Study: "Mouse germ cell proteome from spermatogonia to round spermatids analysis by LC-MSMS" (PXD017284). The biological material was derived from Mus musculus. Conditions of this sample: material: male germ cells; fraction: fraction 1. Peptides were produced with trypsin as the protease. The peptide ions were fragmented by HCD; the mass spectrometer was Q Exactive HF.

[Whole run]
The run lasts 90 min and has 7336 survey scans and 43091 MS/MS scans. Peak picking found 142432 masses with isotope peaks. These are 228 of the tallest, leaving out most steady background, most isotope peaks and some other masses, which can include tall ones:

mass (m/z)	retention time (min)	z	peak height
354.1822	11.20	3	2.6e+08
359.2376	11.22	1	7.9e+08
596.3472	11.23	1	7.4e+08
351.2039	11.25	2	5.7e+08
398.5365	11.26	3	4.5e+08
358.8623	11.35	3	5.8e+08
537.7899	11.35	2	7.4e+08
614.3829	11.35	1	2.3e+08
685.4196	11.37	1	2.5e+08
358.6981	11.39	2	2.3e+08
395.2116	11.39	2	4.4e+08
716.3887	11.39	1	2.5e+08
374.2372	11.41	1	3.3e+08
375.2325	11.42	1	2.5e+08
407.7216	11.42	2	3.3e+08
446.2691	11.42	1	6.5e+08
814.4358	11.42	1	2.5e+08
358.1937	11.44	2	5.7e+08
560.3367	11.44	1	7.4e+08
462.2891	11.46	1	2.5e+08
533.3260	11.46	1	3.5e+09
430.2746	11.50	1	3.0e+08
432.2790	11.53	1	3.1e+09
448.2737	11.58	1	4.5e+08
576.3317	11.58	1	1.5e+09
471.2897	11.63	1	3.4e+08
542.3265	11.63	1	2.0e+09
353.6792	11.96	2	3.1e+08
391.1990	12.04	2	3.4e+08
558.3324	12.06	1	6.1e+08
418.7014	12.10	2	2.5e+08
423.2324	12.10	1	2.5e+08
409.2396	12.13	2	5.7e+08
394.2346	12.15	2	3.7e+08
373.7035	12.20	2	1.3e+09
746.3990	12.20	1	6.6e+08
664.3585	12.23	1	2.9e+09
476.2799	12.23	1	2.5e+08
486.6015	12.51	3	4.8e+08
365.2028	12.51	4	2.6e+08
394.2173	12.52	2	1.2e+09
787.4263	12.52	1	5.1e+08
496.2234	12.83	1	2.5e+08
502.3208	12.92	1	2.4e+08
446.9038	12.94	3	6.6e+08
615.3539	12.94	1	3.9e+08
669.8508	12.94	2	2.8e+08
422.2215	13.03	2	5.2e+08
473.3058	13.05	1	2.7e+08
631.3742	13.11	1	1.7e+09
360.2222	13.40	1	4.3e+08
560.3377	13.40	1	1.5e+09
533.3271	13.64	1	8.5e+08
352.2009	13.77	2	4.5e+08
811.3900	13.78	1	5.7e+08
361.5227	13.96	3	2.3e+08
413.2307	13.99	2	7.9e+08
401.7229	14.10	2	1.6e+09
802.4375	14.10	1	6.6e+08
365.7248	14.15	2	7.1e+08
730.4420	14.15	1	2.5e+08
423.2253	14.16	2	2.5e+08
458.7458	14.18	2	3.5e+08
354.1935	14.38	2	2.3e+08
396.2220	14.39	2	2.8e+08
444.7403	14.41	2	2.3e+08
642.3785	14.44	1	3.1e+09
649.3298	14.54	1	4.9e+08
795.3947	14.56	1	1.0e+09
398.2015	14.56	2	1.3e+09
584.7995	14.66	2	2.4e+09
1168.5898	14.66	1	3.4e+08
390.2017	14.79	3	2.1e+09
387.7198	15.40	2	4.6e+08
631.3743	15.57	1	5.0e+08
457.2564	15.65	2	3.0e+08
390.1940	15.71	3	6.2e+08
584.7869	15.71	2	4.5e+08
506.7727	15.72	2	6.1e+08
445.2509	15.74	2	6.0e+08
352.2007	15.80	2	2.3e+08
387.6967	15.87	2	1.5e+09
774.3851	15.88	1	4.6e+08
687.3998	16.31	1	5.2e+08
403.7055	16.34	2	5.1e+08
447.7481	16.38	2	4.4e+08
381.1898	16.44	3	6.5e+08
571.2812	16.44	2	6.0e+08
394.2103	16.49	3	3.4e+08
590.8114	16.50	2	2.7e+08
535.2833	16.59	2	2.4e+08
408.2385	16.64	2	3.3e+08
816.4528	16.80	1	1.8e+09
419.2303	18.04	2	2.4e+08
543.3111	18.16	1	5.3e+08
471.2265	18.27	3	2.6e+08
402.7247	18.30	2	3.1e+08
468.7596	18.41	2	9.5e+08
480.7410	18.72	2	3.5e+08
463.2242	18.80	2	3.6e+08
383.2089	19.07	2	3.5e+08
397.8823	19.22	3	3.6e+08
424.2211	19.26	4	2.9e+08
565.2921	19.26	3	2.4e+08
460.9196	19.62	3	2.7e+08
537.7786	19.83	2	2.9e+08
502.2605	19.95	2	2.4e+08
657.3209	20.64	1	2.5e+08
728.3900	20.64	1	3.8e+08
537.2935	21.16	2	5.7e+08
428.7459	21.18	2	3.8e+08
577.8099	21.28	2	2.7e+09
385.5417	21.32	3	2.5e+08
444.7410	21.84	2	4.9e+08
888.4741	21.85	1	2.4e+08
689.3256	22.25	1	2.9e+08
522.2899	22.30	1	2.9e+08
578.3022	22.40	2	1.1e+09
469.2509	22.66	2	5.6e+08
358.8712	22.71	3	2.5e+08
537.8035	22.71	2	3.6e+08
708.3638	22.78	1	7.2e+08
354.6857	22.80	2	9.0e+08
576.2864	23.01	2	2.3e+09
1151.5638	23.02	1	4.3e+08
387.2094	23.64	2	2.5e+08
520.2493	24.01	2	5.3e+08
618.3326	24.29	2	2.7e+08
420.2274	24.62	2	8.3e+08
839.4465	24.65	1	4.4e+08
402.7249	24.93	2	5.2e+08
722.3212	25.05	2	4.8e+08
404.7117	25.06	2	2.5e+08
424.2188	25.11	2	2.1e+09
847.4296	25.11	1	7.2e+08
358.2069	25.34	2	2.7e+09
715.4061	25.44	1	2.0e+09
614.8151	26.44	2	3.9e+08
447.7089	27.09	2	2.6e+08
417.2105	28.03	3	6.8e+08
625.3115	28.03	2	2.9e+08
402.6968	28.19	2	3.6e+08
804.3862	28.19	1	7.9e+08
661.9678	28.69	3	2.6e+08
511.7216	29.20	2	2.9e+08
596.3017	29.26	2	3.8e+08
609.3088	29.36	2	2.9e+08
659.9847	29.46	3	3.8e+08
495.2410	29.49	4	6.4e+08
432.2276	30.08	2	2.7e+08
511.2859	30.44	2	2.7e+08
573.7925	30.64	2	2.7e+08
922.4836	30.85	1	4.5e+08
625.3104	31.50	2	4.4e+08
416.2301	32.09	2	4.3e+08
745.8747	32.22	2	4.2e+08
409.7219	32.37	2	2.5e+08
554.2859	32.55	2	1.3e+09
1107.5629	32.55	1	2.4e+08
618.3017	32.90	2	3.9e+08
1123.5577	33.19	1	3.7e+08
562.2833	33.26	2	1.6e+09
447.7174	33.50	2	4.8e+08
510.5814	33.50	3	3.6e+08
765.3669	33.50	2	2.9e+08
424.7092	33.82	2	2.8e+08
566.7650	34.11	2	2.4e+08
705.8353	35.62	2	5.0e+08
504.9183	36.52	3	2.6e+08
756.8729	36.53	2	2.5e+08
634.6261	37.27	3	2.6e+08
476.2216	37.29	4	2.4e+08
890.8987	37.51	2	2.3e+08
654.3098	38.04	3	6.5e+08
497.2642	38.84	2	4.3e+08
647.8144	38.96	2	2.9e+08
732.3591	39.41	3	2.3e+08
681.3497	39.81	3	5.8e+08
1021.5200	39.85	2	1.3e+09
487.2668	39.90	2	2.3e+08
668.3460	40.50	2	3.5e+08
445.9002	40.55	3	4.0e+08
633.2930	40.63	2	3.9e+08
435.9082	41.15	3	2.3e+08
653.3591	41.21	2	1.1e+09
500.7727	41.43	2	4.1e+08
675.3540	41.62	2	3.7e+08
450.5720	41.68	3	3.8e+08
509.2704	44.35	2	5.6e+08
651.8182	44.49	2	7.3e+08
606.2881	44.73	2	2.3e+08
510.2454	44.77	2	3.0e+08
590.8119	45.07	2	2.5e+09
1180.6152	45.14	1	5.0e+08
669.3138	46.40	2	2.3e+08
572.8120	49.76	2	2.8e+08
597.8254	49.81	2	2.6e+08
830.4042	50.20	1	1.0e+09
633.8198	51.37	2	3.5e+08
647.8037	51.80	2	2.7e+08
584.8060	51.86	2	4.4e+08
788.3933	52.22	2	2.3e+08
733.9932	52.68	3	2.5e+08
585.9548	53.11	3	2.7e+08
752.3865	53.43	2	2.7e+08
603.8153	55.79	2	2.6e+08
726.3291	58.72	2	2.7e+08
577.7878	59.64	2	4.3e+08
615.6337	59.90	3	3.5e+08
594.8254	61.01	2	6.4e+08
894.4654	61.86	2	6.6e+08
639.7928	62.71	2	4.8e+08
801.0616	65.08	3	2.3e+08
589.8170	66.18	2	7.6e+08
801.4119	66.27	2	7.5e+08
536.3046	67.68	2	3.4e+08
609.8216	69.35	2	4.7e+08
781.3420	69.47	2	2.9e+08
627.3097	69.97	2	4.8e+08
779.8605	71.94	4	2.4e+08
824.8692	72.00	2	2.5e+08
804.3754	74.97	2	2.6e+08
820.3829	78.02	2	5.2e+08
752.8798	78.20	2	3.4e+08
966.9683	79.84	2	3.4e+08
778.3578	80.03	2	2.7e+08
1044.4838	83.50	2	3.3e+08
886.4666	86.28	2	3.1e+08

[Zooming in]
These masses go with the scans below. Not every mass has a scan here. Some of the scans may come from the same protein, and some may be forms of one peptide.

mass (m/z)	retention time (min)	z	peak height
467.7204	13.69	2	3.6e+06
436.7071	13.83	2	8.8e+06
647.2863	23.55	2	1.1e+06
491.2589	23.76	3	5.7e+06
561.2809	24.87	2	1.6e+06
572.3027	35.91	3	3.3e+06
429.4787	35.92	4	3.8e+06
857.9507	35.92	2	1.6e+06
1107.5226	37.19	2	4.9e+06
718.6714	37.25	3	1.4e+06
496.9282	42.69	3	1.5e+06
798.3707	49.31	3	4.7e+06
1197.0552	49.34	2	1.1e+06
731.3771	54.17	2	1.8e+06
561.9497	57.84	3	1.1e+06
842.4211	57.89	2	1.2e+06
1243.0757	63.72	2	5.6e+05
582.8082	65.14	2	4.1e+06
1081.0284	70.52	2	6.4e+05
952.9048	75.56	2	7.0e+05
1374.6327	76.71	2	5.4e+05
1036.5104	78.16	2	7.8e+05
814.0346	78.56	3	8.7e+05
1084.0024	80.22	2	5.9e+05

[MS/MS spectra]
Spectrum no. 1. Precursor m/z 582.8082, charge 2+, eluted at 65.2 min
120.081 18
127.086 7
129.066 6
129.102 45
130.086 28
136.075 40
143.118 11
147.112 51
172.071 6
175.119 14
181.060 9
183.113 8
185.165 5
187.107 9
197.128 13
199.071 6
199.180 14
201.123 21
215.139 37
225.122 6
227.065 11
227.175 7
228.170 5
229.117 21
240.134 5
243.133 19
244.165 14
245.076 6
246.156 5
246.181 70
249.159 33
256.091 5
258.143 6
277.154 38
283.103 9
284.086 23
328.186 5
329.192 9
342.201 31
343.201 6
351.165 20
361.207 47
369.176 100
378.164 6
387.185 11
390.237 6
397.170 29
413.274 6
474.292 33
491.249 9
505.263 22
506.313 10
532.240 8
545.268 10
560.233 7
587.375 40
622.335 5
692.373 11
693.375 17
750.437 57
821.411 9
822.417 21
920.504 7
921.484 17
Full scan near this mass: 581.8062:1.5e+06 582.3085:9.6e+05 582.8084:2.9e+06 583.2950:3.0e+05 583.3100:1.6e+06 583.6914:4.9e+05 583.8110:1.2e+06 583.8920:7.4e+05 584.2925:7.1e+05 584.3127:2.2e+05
Call: EN[+0.9840]GIYLIDVK (98%)
Peak assignments:
| m/z | ion |
|---|---|
| 129.102 | y1-H2O+ |
| 130.086 | y1-NH3+ |
| 136.075 | immonium Y |
| 147.112 | y1+ |
| 227.065 | b2-H2O+ |
| 228.170 | y2-H2O+ |
| 245.076 | b2+ |
| 246.181 | y2+ |
| 284.086 | b3-H2O+ |
| 328.186 | internal IDV |
| 342.201 | internal LID |
| 343.201 | y3-H2O+ |
| 361.207 | y3+ |
| 390.237 | internal IYL |
| 397.170 | b4-H2O+ |
| 474.292 | y4+ |
| 505.263 | internal YLID |
| 560.233 | b5-H2O+ |
| 587.375 | y5+ |
| 750.437 | y6+ |

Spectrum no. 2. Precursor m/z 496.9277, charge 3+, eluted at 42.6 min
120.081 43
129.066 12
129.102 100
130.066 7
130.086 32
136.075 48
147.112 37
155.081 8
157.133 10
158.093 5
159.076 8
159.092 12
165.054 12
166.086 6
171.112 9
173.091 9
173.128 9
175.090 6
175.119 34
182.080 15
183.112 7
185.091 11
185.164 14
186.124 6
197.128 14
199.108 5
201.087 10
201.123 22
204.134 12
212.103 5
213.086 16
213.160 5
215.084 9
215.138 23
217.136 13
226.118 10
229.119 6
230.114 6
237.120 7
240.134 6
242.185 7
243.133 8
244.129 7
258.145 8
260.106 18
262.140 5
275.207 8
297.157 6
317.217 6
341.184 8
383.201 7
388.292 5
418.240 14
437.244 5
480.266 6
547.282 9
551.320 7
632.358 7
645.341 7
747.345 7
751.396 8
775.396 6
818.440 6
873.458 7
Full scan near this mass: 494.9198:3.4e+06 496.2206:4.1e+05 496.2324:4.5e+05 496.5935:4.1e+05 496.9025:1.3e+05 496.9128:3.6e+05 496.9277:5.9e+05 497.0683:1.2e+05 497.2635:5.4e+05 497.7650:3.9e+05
Call: TPDLDKWEDIKK with an M+1 precursor (99%)
Peak assignments:
| m/z | ion |
|---|---|
| 129.102 | y1-H2O+ |
| 130.086 | y1-NH3+ |
| 147.112 | y1+ |
| 159.092 | immonium W |
| 171.112 | a2+ |
| 199.108 | b2+ |
| 275.207 | y2+ |
| 388.292 | y3+ |
| 632.358 | y5+ |
| 645.341 | y10++ |
| 818.440 | y6+ |

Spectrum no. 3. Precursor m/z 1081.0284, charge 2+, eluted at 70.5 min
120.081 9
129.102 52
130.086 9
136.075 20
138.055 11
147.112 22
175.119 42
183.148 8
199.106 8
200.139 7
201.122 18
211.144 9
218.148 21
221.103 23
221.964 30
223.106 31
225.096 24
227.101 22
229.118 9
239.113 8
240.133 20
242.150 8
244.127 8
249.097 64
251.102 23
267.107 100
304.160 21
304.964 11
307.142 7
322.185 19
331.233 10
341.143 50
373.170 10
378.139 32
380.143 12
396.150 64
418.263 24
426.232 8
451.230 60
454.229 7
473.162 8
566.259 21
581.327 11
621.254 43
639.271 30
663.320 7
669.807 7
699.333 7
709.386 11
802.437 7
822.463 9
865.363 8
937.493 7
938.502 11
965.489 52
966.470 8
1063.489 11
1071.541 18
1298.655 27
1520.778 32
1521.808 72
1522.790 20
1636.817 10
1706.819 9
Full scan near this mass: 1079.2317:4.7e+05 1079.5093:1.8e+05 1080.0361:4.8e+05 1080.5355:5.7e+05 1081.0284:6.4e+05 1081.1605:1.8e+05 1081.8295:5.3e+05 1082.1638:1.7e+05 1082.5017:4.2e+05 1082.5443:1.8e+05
Call: EHEKDPEMLIDLQYSLAK with an M+2 precursor (90%)
Peak assignments:
| m/z | ion |
|---|---|
| 129.102 | y1-H2O+ |
| 130.086 | y1-NH3+ |
| 136.075 | immonium Y |
| 147.112 | y1+ |
| 199.106 | internal PE-CO |
| 200.139 | y2-H2O+ |
| 201.122 | y2-NH3+ |
| 218.148 | y2+ |
| 223.106 | internal YS-CO |
| 227.101 | internal PE |
| 229.118 | internal ID |
| 239.113 | a2+ |
| 242.150 | internal LQ |
| 244.127 | internal KD |
| 249.097 | b2-H2O+ |
| 251.102 | internal YS |
| 267.107 | b2+ |
| 331.233 | y3+ |
| 373.170 | internal EKD |
| 378.139 | b3-H2O+ |
| 396.150 | b3+ |
| 418.263 | y4+ |
| 581.327 | y5+ |
| 621.254 | b5-H2O+ |
| 639.271 | b5+ |
| 699.333 | internal PEMLID |
| 709.386 | y6+ |
| 822.463 | y7+ |
| 865.363 | b7+ |
| 937.493 | y8+ |
| 938.502 | y8+ isotope |

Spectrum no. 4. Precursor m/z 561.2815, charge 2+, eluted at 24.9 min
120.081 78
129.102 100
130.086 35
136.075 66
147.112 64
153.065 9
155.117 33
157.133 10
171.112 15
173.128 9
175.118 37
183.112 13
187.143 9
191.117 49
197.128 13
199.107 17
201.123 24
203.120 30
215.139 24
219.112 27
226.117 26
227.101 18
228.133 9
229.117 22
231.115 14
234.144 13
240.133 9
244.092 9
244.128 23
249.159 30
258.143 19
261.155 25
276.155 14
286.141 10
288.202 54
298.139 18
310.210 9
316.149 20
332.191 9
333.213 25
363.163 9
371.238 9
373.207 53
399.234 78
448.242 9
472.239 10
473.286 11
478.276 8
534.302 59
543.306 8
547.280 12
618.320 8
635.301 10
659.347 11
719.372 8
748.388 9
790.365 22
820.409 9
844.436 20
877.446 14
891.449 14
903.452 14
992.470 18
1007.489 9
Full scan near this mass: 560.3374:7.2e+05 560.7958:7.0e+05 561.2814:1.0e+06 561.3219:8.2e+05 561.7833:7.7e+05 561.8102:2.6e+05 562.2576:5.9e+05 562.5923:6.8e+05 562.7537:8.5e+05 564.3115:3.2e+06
Call: AFLNESQANK (99%)
Peak assignments:
| m/z | ion |
|---|---|
| 120.081 | immonium F |
| 129.102 | y1-H2O+ |
| 130.086 | y1-NH3+ |
| 147.112 | y1+ |
| 191.117 | a2+ |
| 219.112 | b2+ |
| 244.128 | y2-NH3+ |
| 261.155 | y2+ |
| 332.191 | b3+ |
| 547.280 | y5+ |
| 790.365 | b7+ |
| 903.452 | y8+ |

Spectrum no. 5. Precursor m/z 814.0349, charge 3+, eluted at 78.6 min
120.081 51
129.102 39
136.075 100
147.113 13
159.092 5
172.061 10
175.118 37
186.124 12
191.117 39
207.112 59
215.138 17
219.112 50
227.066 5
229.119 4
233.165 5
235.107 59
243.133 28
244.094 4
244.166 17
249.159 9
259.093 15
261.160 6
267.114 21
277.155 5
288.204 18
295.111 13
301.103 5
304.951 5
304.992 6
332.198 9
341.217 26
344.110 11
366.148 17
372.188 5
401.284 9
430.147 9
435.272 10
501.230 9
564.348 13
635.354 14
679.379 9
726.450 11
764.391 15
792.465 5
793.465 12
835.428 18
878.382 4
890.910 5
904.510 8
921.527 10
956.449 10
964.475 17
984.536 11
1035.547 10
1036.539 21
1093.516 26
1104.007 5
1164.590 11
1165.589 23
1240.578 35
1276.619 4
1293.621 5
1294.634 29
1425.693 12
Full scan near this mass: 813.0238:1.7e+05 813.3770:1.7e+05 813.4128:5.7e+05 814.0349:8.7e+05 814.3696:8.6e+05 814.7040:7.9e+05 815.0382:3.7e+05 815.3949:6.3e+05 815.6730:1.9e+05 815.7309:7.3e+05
Call: YAMYLEDEGKFEEAEAEFIR (99%)
Peak assignments:
| m/z | ion |
|---|---|
| 120.081 | immonium F |
| 136.075 | immonium Y |
| 175.118 | y1+ |
| 186.124 | internal GK |
| 207.112 | a2+ |
| 215.138 | internal LE-CO |
| 233.165 | internal FI-CO |
| 235.107 | b2+ |
| 243.133 | internal LE |
| 249.159 | internal YL-CO |
| 259.093 | internal EE |
| 261.160 | internal FI |
| 267.114 | internal MY-CO |
| 277.155 | internal YL |
| 288.204 | y2+ |
| 295.111 | internal MY |
| 366.148 | b3+ |
| 435.272 | y3+ |
| 635.354 | y5+ |
| 764.391 | y6+ |
| 835.428 | y7+ |
| 890.910 | y15-H2O++ |
| 956.449 | y16++ |
| 964.475 | y8+ |
| 1093.516 | y9+ |
| 1240.578 | y10+ |
| 1425.693 | y12+ |

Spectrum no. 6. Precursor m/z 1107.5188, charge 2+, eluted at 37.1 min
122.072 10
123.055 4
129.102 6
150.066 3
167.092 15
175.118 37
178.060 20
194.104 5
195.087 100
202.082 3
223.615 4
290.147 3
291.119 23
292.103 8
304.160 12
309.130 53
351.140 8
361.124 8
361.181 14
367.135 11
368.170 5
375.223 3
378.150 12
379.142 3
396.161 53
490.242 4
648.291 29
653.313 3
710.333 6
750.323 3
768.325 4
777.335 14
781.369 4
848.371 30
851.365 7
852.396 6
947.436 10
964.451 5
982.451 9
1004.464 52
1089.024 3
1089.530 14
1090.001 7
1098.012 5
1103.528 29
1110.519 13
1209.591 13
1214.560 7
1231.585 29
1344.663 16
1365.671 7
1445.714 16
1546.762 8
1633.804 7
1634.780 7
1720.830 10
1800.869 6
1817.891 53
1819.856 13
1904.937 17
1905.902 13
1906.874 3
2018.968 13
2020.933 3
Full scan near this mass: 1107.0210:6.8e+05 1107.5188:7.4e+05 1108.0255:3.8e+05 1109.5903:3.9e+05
Call: GHNSPSSTTLQVGVAEGTEADR with an M+1 precursor (99%)
Peak assignments:
| m/z | ion |
|---|---|
| 167.092 | a2+ |
| 175.118 | y1+ |
| 195.087 | b2+ |
| 202.082 | internal NS |
| 290.147 | y2+ |
| 291.119 | b3-H2O+ |
| 292.103 | b3-NH3+ |
| 309.130 | b3+ |
| 361.181 | y3+ |
| 378.150 | b4-H2O+ |
| 396.161 | b4+ |
| 648.291 | y6+ |
| 750.323 | b8-H2O+ |
| 768.325 | b8+ |
| 777.335 | y7+ |
| 848.371 | y8+ |
| 851.365 | b9-H2O+ |
| 852.396 | y17-NH3++ |
| 947.436 | y9+ |
| 964.451 | b10-H2O+ |
| 982.451 | b10+ |
| 1004.464 | y10+ |
| 1098.012 | p-H2O++ |
| 1103.528 | y11+ |
| 1110.519 | b11+ |
| 1209.591 | b12+ |
| 1214.560 | y12-NH3+ |
| 1231.585 | y12+ |
| 1344.663 | y13+ |
| 1365.671 | b14+ |
| 1445.714 | y14+ |
| 1546.762 | y15+ |
| 1633.804 | y16+ |
| 1720.830 | y17+ |
| 1800.869 | y18-NH3+ |
| 1817.891 | y18+ |
| 1904.937 | y19+ |
| 1905.902 | b20-H2O+ |
| 1906.874 | b20-NH3+ |
| 2018.968 | y20+ |
| 2020.933 | b21-H2O+ |

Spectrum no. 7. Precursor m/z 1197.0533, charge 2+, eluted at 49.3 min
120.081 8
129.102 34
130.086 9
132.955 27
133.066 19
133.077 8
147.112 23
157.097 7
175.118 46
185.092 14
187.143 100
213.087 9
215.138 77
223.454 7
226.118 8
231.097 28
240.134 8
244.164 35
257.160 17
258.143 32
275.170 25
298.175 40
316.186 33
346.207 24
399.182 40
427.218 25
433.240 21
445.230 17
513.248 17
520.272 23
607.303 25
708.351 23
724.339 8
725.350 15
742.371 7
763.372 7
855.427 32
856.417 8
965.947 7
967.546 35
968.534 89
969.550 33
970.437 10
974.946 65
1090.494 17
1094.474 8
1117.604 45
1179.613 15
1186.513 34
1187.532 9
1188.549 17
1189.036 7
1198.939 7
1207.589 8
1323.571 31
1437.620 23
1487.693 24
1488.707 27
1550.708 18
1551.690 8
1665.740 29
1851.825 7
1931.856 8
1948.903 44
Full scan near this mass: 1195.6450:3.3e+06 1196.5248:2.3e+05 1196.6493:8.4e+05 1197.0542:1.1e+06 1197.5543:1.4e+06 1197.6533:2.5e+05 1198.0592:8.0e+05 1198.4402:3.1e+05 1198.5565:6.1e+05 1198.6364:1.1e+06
Call: TLTEPSVDLNHSEDFTSSSAQK (99%)
Peak assignments:
| m/z | ion |
|---|---|
| 120.081 | immonium F |
| 129.102 | y1-H2O+ |
| 130.086 | y1-NH3+ |
| 147.112 | y1+ |
| 157.097 | internal PS-CO |
| 185.092 | internal PS |
| 187.143 | a2+ |
| 213.087 | internal TE-H2O |
| 215.138 | b2+ |
| 231.097 | internal TE |
| 257.160 | y2-H2O+ |
| 258.143 | y2-NH3+ |
| 275.170 | y2+ |
| 298.175 | b3-H2O+ |
| 316.186 | b3+ |
| 346.207 | y3+ |
| 427.218 | b4-H2O+ |
| 433.240 | y4+ |
| 445.230 | b4+ |
| 520.272 | y5+ |
| 607.303 | y6+ |
| 708.351 | y7+ |
| 855.427 | y8+ |
| 965.947 | y18-H2O++ |
| 970.437 | y9+ |
| 974.946 | y18++ |
| 1186.513 | y11+ |
| 1188.549 | p-NH3++ |
| 1207.589 | b11+ |
| 1323.571 | y12+ |
| 1437.620 | y13+ |
| 1550.708 | y14+ |
| 1665.740 | y15+ |
| 1851.825 | y17+ |
| 1931.856 | y18-NH3+ |
| 1948.903 | y18+ |

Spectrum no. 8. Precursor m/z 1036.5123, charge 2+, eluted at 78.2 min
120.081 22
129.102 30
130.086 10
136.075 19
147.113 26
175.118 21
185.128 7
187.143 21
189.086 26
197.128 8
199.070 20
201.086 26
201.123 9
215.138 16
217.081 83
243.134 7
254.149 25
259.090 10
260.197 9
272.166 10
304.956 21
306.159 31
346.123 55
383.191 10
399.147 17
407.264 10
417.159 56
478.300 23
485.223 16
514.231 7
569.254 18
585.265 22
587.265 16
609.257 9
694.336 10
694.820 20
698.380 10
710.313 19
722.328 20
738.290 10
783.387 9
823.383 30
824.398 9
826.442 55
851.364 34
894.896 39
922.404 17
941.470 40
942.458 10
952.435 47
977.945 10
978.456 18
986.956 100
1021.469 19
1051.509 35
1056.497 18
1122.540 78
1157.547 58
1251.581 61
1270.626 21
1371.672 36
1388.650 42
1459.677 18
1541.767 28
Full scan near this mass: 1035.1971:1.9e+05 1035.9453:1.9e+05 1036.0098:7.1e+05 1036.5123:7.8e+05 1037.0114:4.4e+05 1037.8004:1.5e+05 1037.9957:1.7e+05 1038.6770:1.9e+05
Call: SEEALGLTITDN[+0.9840]GAGYAFIK with an M+1 precursor (90%)
Peak assignments:
| m/z | ion |
|---|---|
| 120.081 | immonium F |
| 129.102 | y1-H2O+ |
| 130.086 | y1-NH3+ |
| 136.075 | immonium Y |
| 147.113 | y1+ |
| 185.128 | internal AL |
| 187.143 | internal LT-CO |
| 189.086 | a2+ |
| 197.128 | internal LT-H2O |
| 199.070 | b2-H2O+ |
| 201.086 | internal EA |
| 215.138 | internal LT |
| 217.081 | b2+ |
| 259.090 | internal EE |
| 260.197 | y2+ |
| 346.123 | b3+ |
| 399.147 | b4-H2O+ |
| 407.264 | y3+ |
| 417.159 | b4+ |
| 478.300 | y4+ |
| 569.254 | b6-H2O+ |
| 587.265 | b6+ |
| 698.380 | y6+ |
| 783.387 | b8-H2O+ |
| 826.442 | y8+ |
| 941.470 | y9+ |
| 1056.497 | y10+ |
| 1157.547 | y11+ |
| 1270.626 | y12+ |
| 1371.672 | y13+ |
| 1541.767 | y15+ |

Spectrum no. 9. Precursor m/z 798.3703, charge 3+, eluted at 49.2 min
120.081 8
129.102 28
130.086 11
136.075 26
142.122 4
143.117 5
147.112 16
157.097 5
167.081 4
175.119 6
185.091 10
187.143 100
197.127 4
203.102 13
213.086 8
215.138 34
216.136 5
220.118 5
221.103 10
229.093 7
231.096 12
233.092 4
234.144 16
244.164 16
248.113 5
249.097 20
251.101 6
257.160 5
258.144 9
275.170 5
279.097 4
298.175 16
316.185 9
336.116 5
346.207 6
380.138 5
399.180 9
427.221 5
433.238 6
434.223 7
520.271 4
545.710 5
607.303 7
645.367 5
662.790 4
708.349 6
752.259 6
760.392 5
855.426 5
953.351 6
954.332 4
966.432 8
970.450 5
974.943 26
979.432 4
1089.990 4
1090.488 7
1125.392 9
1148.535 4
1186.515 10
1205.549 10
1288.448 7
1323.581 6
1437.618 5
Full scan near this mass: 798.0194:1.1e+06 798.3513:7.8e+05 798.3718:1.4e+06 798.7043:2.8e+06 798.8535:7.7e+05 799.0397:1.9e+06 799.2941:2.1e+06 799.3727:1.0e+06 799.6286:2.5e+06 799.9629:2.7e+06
The same neutral mass as scan 7, in a different charge state and at about the same time. Recurring here: scan 7's y6+, y7+, y8+, y9+, y11+, y12+, y13+ and y18++.
Call: TLTEPSVDLNHSEDFTSSSAQK (99%)
Peak assignments:
| m/z | ion |
|---|---|
| 120.081 | immonium F |
| 129.102 | y1-H2O+ |
| 130.086 | y1-NH3+ |
| 147.112 | y1+ |
| 157.097 | internal PS-CO |
| 167.081 | internal PS-H2O |
| 185.091 | internal PS |
| 187.143 | a2+ |
| 197.127 | b2-H2O+ |
| 203.102 | internal TE-CO |
| 213.086 | internal TE-H2O |
| 215.138 | b2+ |
| 231.096 | internal TE |
| 257.160 | y2-H2O+ |
| 258.144 | y2-NH3+ |
| 275.170 | y2+ |
| 298.175 | b3-H2O+ |
| 316.185 | b3+ |
| 346.207 | y3+ |
| 427.221 | b4-H2O+ |
| 433.238 | y4+ |
| 520.271 | y5+ |
| 607.303 | y6+ |
| 708.349 | y7+ |
| 855.426 | y8+ |
| 966.432 | y18-NH3++ |
| 970.450 | y9+ |
| 974.943 | y18++ |
| 1089.990 | y20++ |
| 1090.488 | y20++ isotope |
| 1186.515 | y11+ |
| 1323.581 | y12+ |
| 1437.618 | y13+ |

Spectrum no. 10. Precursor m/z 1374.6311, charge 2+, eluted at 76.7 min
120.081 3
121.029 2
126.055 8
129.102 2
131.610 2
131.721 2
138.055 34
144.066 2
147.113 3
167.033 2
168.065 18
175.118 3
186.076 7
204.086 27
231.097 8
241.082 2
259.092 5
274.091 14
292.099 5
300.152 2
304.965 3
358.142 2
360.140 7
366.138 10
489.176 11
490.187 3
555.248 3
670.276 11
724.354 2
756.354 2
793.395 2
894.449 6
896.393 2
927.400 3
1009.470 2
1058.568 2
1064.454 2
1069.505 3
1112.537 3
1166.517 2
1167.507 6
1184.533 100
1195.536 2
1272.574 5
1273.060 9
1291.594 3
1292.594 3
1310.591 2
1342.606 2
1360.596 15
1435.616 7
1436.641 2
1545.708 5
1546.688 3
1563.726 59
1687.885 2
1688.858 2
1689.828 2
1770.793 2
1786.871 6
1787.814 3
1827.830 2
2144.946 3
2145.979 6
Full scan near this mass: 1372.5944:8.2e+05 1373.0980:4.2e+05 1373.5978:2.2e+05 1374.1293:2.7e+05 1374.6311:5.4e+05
Call: RGFGFVEFEDPRDADDAVYELDGK with an M+1 precursor (90%)
Peak assignments:
| m/z | ion |
|---|---|
| 120.081 | immonium F |
| 129.102 | y1-H2O+ |
| 147.113 | y1+ |
| 555.248 | internal PRDAD |
| 670.276 | internal PRDADD |
| 724.354 | y6+ |
| 793.395 | b7+ |
| 894.449 | y8+ |
| 927.400 | b16++ |
| 1009.470 | y9+ |
| 1069.505 | b9+ |
| 1166.517 | b10-H2O+ |
| 1167.507 | b10-NH3+ |
| 1184.533 | b10+ |
| 1195.536 | y11+ |
| 1272.574 | b22++ |
| 1310.591 | y12+ |
| 1545.708 | y14-H2O+ |
| 1546.688 | y14-NH3+ |
| 1563.726 | y14+ |

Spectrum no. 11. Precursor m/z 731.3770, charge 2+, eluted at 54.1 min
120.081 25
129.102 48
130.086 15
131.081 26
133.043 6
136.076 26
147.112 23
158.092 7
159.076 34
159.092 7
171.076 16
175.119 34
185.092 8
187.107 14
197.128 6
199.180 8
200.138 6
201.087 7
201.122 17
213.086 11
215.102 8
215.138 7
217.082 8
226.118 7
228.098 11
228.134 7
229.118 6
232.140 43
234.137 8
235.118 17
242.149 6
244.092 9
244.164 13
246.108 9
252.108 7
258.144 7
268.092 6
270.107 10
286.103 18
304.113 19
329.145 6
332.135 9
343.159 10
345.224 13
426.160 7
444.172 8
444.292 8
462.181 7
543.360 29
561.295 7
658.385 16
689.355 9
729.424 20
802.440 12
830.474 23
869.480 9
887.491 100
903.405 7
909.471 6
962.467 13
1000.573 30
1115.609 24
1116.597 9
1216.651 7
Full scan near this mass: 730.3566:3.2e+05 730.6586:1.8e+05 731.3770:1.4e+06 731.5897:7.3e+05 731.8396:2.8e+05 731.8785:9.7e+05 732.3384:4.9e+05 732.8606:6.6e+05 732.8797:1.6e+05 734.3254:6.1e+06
Call: SASTDLGTADVVLGR (99%)
Peak assignments:
| m/z | ion |
|---|---|
| 131.081 | a2+ |
| 158.092 | y1-NH3+ |
| 159.076 | b2+ |
| 175.119 | y1+ |
| 187.107 | internal DV-CO |
| 201.122 | internal DL-CO |
| 215.102 | internal DV |
| 217.082 | internal TD |
| 228.098 | b3-H2O+ |
| 229.118 | internal DL |
| 232.140 | y2+ |
| 246.108 | b3+ |
| 286.103 | internal STD-H2O |
| 304.113 | internal STD |
| 329.145 | b4-H2O+ |
| 345.224 | y3+ |
| 444.172 | b5-H2O+ |
| 444.292 | y4+ |
| 462.181 | b5+ |
| 543.360 | y5+ |
| 658.385 | y6+ |
| 729.424 | y7+ |
| 830.474 | y8+ |
| 869.480 | y9-H2O+ |
| 887.491 | y9+ |
| 1000.573 | y10+ |
| 1115.609 | y11+ |
| 1216.651 | y12+ |

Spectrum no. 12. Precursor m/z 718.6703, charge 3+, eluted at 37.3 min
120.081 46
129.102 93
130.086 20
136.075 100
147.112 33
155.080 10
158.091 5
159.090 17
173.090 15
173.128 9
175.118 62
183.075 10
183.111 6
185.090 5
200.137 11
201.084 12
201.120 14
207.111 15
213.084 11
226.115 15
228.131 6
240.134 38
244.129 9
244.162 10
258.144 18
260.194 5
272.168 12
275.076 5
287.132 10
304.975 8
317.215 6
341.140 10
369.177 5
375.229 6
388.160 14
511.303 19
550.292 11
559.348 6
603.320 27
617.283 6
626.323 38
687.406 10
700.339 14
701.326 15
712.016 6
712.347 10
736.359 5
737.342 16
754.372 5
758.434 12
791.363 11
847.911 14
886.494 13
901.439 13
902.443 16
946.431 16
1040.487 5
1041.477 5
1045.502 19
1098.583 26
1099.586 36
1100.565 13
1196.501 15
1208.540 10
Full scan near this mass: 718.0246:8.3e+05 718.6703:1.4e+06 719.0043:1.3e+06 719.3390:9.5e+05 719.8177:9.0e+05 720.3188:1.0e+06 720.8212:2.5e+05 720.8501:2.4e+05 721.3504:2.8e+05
Call: GSLASDKDTAYGSFQN[+0.9840]GHGIK (98%)
Peak assignments:
| m/z | ion |
|---|---|
| 120.081 | immonium F |
| 129.102 | y1-H2O+ |
| 130.086 | y1-NH3+ |
| 136.075 | immonium Y |
| 147.112 | y1+ |
| 240.134 | b3-H2O+ |
| 258.144 | b3+ |
| 260.194 | y2+ |
| 317.215 | y3+ |
| 369.177 | y7-NH3++ |
| 511.303 | y5+ |
| 626.323 | y6+ |
| 737.342 | y7-NH3+ |
| 754.372 | y7+ |
| 901.439 | y8+ |
| 946.431 | b10+ |
| 1040.487 | y20-NH3++ |
| 1045.502 | y10+ |
| 1208.540 | y11+ |

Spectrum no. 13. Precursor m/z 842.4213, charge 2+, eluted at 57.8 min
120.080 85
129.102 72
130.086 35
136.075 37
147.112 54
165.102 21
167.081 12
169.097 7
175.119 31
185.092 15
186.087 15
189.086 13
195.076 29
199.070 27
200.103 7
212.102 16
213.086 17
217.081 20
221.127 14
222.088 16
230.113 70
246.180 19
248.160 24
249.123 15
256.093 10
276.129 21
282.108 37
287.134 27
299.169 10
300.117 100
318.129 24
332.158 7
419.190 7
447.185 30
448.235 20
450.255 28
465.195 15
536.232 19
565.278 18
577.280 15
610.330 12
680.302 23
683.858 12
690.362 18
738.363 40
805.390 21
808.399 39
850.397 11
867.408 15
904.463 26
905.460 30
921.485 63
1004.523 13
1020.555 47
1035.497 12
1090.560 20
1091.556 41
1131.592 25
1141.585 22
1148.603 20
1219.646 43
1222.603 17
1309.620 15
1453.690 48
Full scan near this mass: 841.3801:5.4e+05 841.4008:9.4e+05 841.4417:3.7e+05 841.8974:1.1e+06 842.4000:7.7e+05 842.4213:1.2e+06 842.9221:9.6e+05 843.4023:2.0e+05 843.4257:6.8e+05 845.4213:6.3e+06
Call: DTTFAQVLKDDTTTK (99%)
Peak assignments:
| m/z | ion |
|---|---|
| 120.080 | immonium F |
| 129.102 | y1-H2O+ |
| 130.086 | y1-NH3+ |
| 147.112 | y1+ |
| 189.086 | a2+ |
| 199.070 | b2-H2O+ |
| 200.103 | internal AQ |
| 217.081 | b2+ |
| 221.127 | internal TF-CO |
| 248.160 | y2+ |
| 249.123 | internal TF |
| 299.169 | internal AQV |
| 300.117 | b3-H2O+ |
| 318.129 | b3+ |
| 447.185 | b4-H2O+ |
| 450.255 | y4+ |
| 465.195 | b4+ |
| 536.232 | b5+ |
| 565.278 | y5+ |
| 610.330 | y11++ |
| 680.302 | y6+ |
| 683.858 | y12++ |
| 808.399 | y7+ |
| 904.463 | y8-NH3+ |
| 921.485 | y8+ |
| 1004.523 | b9+ |
| 1020.555 | y9+ |
| 1131.592 | y10-NH3+ |
| 1148.603 | y10+ |
| 1219.646 | y11+ |
Apparently also in the isolation window: TQGSSMSVVDLESDVK, 2+, precursor 841.40. Ions: b2+ 230.113, y2+ 246.180, b3+ 287.134, y4+ 448.235, y5+ 577.280, y6+ 690.362, y7+ 805.390, y10+ 1090.560

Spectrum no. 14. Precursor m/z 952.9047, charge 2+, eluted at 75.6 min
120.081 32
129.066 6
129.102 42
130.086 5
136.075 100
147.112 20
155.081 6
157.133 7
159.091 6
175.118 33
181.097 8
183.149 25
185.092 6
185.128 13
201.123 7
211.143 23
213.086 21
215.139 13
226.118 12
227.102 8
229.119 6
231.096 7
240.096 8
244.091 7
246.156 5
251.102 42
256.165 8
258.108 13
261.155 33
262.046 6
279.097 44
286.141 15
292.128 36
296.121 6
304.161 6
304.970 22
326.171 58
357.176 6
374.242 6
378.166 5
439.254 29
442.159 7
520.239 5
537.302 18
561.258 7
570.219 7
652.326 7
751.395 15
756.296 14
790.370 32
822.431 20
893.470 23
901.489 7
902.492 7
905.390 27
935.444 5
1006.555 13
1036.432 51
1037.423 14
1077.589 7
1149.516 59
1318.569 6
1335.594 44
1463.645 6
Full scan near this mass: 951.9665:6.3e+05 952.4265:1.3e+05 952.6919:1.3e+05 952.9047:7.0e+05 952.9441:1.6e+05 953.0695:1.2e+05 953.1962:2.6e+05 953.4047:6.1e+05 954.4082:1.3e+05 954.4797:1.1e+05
Call: DYYQWLMDTQQEER (99%)
Peak assignments:
| m/z | ion |
|---|---|
| 136.075 | immonium Y |
| 159.091 | immonium W |
| 175.118 | y1+ |
| 240.096 | internal QE-H2O |
| 251.102 | a2+ |
| 258.108 | internal QE |
| 279.097 | b2+ |
| 292.128 | internal YQ |
| 304.161 | y2+ |
| 442.159 | b3+ |
| 561.258 | y4+ |
| 570.219 | b4+ |
| 756.296 | b5+ |
| 790.370 | y6+ |
| 905.390 | y7+ |
| 1036.432 | y8+ |
| 1149.516 | y9+ |
| 1318.569 | y10-NH3+ |
| 1335.594 | y10+ |
| 1463.645 | y11+ |

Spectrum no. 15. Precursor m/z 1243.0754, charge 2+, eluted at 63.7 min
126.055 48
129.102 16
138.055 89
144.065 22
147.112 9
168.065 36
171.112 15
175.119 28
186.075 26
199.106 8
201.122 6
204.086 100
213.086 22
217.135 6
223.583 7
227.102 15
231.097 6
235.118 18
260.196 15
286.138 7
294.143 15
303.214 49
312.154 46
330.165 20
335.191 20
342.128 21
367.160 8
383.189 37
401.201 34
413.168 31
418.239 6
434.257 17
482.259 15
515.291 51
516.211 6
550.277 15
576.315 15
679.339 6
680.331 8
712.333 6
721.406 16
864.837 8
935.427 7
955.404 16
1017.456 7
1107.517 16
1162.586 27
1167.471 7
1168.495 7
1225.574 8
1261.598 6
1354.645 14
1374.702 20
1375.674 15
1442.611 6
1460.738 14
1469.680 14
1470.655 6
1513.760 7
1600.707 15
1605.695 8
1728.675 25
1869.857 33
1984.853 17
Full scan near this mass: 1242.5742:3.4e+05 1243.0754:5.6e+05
Call: ETVAVDPTAMDTDC[+57.0215]GSLSTVVSTK with an M+1 precursor (99%)
Peak assignments:
| m/z | ion |
|---|---|
| 129.102 | y1-H2O+ |
| 147.112 | y1+ |
| 213.086 | b2-H2O+ |
| 231.097 | b2+ |
| 286.138 | internal AVD |
| 312.154 | b3-H2O+ |
| 330.165 | b3+ |
| 335.191 | y3+ |
| 383.189 | b4-H2O+ |
| 401.201 | b4+ |
| 434.257 | y4+ |
| 482.259 | b5-H2O+ |
| 516.211 | internal PTAMD |
| 721.406 | y7+ |
| 935.427 | y18++ |
| 1354.645 | y13+ |
| 1469.680 | y14+ |
| 1600.707 | y15+ |
| 1869.857 | y18+ |

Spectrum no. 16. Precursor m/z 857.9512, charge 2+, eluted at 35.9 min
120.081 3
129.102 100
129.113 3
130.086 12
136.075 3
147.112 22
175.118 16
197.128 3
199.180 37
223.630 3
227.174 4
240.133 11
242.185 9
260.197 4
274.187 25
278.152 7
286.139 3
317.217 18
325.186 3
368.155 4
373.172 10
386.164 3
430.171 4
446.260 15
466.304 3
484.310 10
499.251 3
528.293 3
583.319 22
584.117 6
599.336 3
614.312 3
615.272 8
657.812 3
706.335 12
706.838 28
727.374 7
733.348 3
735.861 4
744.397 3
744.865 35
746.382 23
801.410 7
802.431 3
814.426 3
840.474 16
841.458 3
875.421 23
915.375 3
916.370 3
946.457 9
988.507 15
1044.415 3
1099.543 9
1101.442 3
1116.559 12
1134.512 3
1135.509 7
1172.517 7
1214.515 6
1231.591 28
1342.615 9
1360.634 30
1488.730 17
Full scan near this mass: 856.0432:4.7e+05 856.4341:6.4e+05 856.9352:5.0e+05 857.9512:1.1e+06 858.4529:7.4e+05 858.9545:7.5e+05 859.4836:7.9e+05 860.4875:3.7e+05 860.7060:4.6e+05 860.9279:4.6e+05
Call: LIKEDQIEYHEGLK (99%)
Peak assignments:
| m/z | ion |
|---|---|
| 129.102 | y1-H2O+ |
| 130.086 | y1-NH3+ |
| 136.075 | immonium Y |
| 147.112 | y1+ |
| 199.180 | a2+ |
| 227.174 | b2+ |
| 242.185 | y2-H2O+ |
| 260.197 | y2+ |
| 317.217 | y3+ |
| 373.172 | internal KED |
| 430.171 | internal EYH |
| 446.260 | y4+ |
| 466.304 | b4-H2O+ |
| 484.310 | b4+ |
| 583.319 | y5+ |
| 599.336 | b5+ |
| 735.861 | y12-H2O++ |
| 744.865 | y12++ |
| 746.382 | y6+ |
| 801.410 | y13++ |
| 840.474 | b7+ |
| 875.421 | y7+ |
| 988.507 | y8+ |
| 1099.543 | y9-NH3+ |
| 1116.559 | y9+ |
| 1231.591 | y10+ |
| 1342.615 | y11-H2O+ |
| 1360.634 | y11+ |
| 1488.730 | y12+ |

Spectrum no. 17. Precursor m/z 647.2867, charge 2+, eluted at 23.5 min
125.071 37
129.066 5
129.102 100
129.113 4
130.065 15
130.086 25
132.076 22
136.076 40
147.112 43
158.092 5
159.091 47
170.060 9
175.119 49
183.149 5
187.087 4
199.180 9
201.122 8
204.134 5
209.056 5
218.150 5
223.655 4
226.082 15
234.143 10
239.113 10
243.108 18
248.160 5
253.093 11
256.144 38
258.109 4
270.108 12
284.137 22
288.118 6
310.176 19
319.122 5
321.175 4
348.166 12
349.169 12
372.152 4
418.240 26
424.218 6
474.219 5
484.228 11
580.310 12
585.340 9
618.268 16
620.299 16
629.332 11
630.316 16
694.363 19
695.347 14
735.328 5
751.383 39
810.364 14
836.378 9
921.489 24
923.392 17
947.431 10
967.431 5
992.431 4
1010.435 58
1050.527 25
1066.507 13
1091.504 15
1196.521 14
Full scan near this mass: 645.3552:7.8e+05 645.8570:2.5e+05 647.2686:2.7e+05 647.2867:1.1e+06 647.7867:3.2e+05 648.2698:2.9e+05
Call: PWSSTDSDGSVR (99%)
Peak assignments:
| m/z | ion |
|---|---|
| 129.113 | immonium R |
| 158.092 | y1-NH3+ |
| 159.091 | immonium W |
| 175.119 | y1+ |
| 256.144 | a2+ |
| 284.137 | b2+ |
| 418.240 | y4+ |
| 620.299 | y6+ |
| 735.328 | y7+ |
| 836.378 | y8+ |
| 923.392 | y9+ |
| 992.431 | y10-H2O+ |
| 1010.435 | y10+ |
| 1196.521 | y11+ |

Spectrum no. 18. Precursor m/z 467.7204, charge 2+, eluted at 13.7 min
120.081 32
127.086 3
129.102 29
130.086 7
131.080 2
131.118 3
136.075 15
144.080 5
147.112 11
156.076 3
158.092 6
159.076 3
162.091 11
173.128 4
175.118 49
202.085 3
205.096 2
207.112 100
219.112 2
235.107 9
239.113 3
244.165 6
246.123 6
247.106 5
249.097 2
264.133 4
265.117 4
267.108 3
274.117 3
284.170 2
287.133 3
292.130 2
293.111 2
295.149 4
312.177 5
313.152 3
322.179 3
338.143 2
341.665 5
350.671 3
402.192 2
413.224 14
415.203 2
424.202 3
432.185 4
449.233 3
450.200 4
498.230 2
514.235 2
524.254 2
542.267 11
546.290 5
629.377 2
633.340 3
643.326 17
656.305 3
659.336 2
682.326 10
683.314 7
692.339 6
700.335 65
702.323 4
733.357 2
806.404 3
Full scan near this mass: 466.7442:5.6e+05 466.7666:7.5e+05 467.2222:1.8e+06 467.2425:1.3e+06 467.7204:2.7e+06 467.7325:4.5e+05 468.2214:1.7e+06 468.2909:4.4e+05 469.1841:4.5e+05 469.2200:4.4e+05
Call: SFGTETHR (99%)
Peak assignments:
| m/z | ion |
|---|---|
| 120.081 | immonium F |
| 131.080 | internal GT-CO |
| 158.092 | y1-NH3+ |
| 159.076 | internal GT |
| 175.118 | y1+ |
| 205.096 | internal FG |
| 207.112 | a2+ |
| 235.107 | b2+ |
| 239.113 | internal TH |
| 264.133 | a3+ |
| 274.117 | b3-H2O+ |
| 292.130 | b3+ |
| 295.149 | y2-NH3+ |
| 312.177 | y2+ |
| 313.152 | y5-H2O++ |
| 341.665 | y6-H2O++ |
| 350.671 | y6++ |
| 413.224 | y3+ |
| 415.203 | y7-H2O++ |
| 424.202 | y7++ |
| 524.254 | y4-H2O+ |
| 542.267 | y4+ |
| 682.326 | y6-H2O+ |
| 683.314 | y6-NH3+ |
| 700.335 | y6+ |

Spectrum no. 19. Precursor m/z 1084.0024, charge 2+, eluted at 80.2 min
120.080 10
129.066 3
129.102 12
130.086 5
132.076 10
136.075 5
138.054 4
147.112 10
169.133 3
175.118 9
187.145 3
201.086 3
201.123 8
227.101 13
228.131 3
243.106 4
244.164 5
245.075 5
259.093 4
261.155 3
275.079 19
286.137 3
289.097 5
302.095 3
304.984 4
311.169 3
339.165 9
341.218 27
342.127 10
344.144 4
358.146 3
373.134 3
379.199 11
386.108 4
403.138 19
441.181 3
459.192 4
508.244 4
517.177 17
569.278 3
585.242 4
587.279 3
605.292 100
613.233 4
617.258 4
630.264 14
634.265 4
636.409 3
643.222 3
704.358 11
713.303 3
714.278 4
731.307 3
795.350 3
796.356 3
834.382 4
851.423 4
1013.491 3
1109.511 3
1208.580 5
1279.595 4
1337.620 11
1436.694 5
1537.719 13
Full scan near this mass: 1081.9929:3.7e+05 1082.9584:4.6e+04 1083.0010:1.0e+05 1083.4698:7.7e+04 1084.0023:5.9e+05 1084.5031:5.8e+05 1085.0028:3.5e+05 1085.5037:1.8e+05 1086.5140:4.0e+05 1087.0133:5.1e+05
Call: NC[+57.0215]QNITVEVEEFVPEMTK (99%)
Peak assignments:
| m/z | ion |
|---|---|
| 120.080 | immonium F |
| 129.102 | y1-H2O+ |
| 130.086 | y1-NH3+ |
| 147.112 | y1+ |
| 201.123 | internal TV |
| 227.101 | internal PE |
| 228.131 | internal NI |
| 243.106 | internal QN |
| 259.093 | internal EE |
| 275.079 | b2+ |
| 289.097 | internal C[+57.0215]Q |
| 379.199 | y3+ |
| 386.108 | b3-NH3+ |
| 403.138 | b3+ |
| 508.244 | y4+ |
| 517.177 | b4+ |
| 587.279 | y5-H2O+ |
| 605.292 | y5+ |
| 613.233 | b5-NH3+ |
| 630.264 | b5+ |
| 704.358 | y6+ |
| 713.303 | b6-H2O+ |
| 714.278 | b6-NH3+ |
| 731.307 | b6+ |
| 851.423 | y7+ |
| 1109.511 | y9+ |
| 1208.580 | y10+ |
| 1337.620 | y11+ |
| 1436.694 | y12+ |
| 1537.719 | y13+ |

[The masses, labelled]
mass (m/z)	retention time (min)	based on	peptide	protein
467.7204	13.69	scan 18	SFGTETHR	Rictor
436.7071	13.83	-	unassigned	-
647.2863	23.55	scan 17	PWSSTDSDGSVR	R3hdm2
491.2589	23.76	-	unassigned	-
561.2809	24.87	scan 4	AFLNESQANK	Dock11
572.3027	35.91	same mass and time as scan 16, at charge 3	LIKEDQIEYHEGLK	Dock11
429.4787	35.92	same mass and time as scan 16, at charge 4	LIKEDQIEYHEGLK	Dock11
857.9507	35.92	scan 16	LIKEDQIEYHEGLK	Dock11
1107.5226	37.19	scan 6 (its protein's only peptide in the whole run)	GHNSPSSTTLQVGVAEGTEADR with an M+1 precursor	Maskbp3 (rests on one peptide)
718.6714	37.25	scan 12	GSLASDKDTAYGSFQN[+0.9840]GHGIK	Dock11
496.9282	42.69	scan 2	TPDLDKWEDIKK with an M+1 precursor	Rictor
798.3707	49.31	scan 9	TLTEPSVDLNHSEDFTSSSAQK	Rictor
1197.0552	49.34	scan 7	TLTEPSVDLNHSEDFTSSSAQK	Rictor
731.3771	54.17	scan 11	SASTDLGTADVVLGR	R3hdm2
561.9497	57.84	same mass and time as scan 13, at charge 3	DTTFAQVLKDDTTTK	Cnot9
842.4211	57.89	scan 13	DTTFAQVLKDDTTTK	Cnot9
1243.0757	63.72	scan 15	ETVAVDPTAMDTDC[+57.0215]GSLSTVVSTK with an M+1 precursor	Rictor
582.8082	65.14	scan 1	EN[+0.9840]GIYLIDVK	Flna
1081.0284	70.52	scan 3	EHEKDPEMLIDLQYSLAK with an M+2 precursor	Dock11
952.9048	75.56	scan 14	DYYQWLMDTQQEER	Ift172
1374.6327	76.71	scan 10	RGFGFVEFEDPRDADDAVYELDGK with an M+1 precursor	Srsf5
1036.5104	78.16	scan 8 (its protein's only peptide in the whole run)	SEEALGLTITDN[+0.9840]GAGYAFIK with an M+1 precursor	Gipc1 (rests on one peptide)
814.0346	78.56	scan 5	YAMYLEDEGKFEEAEAEFIR	Ift172
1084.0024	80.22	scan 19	NC[+57.0215]QNITVEVEEFVPEMTK	Dock11

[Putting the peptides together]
- Scans 2, 7, 9, 15 and 18: 4 peptides of Rapamycin-insensitive companion of mTOR (Rictor, Q6QI06). These scans cover residues 911-922, 1133-1154, 1187-1194 and 1238-1261 of its 1708 residues.
- Scans 3, 4, 12, 16 and 19: 5 peptides of Dedicator of cytokinesis protein 11 (Dock11, A2AF47). These scans cover residues 614-631, 1213-1233, 1592-1609, 1965-1974 and 2004-2017 of its 2073 residues.
- Scans 5 and 14: 2 peptides of Intraflagellar transport protein 172 homolog (Ift172, Q6VH22). These scans cover residues 742-755 and 1148-1167 of its 1749 residues.
- Scans 11 and 17: 2 peptides of R3H domain-containing protein 2 (R3hdm2, Q80TM6). These scans cover residues 359-370 and 921-935 of its 1044 residues.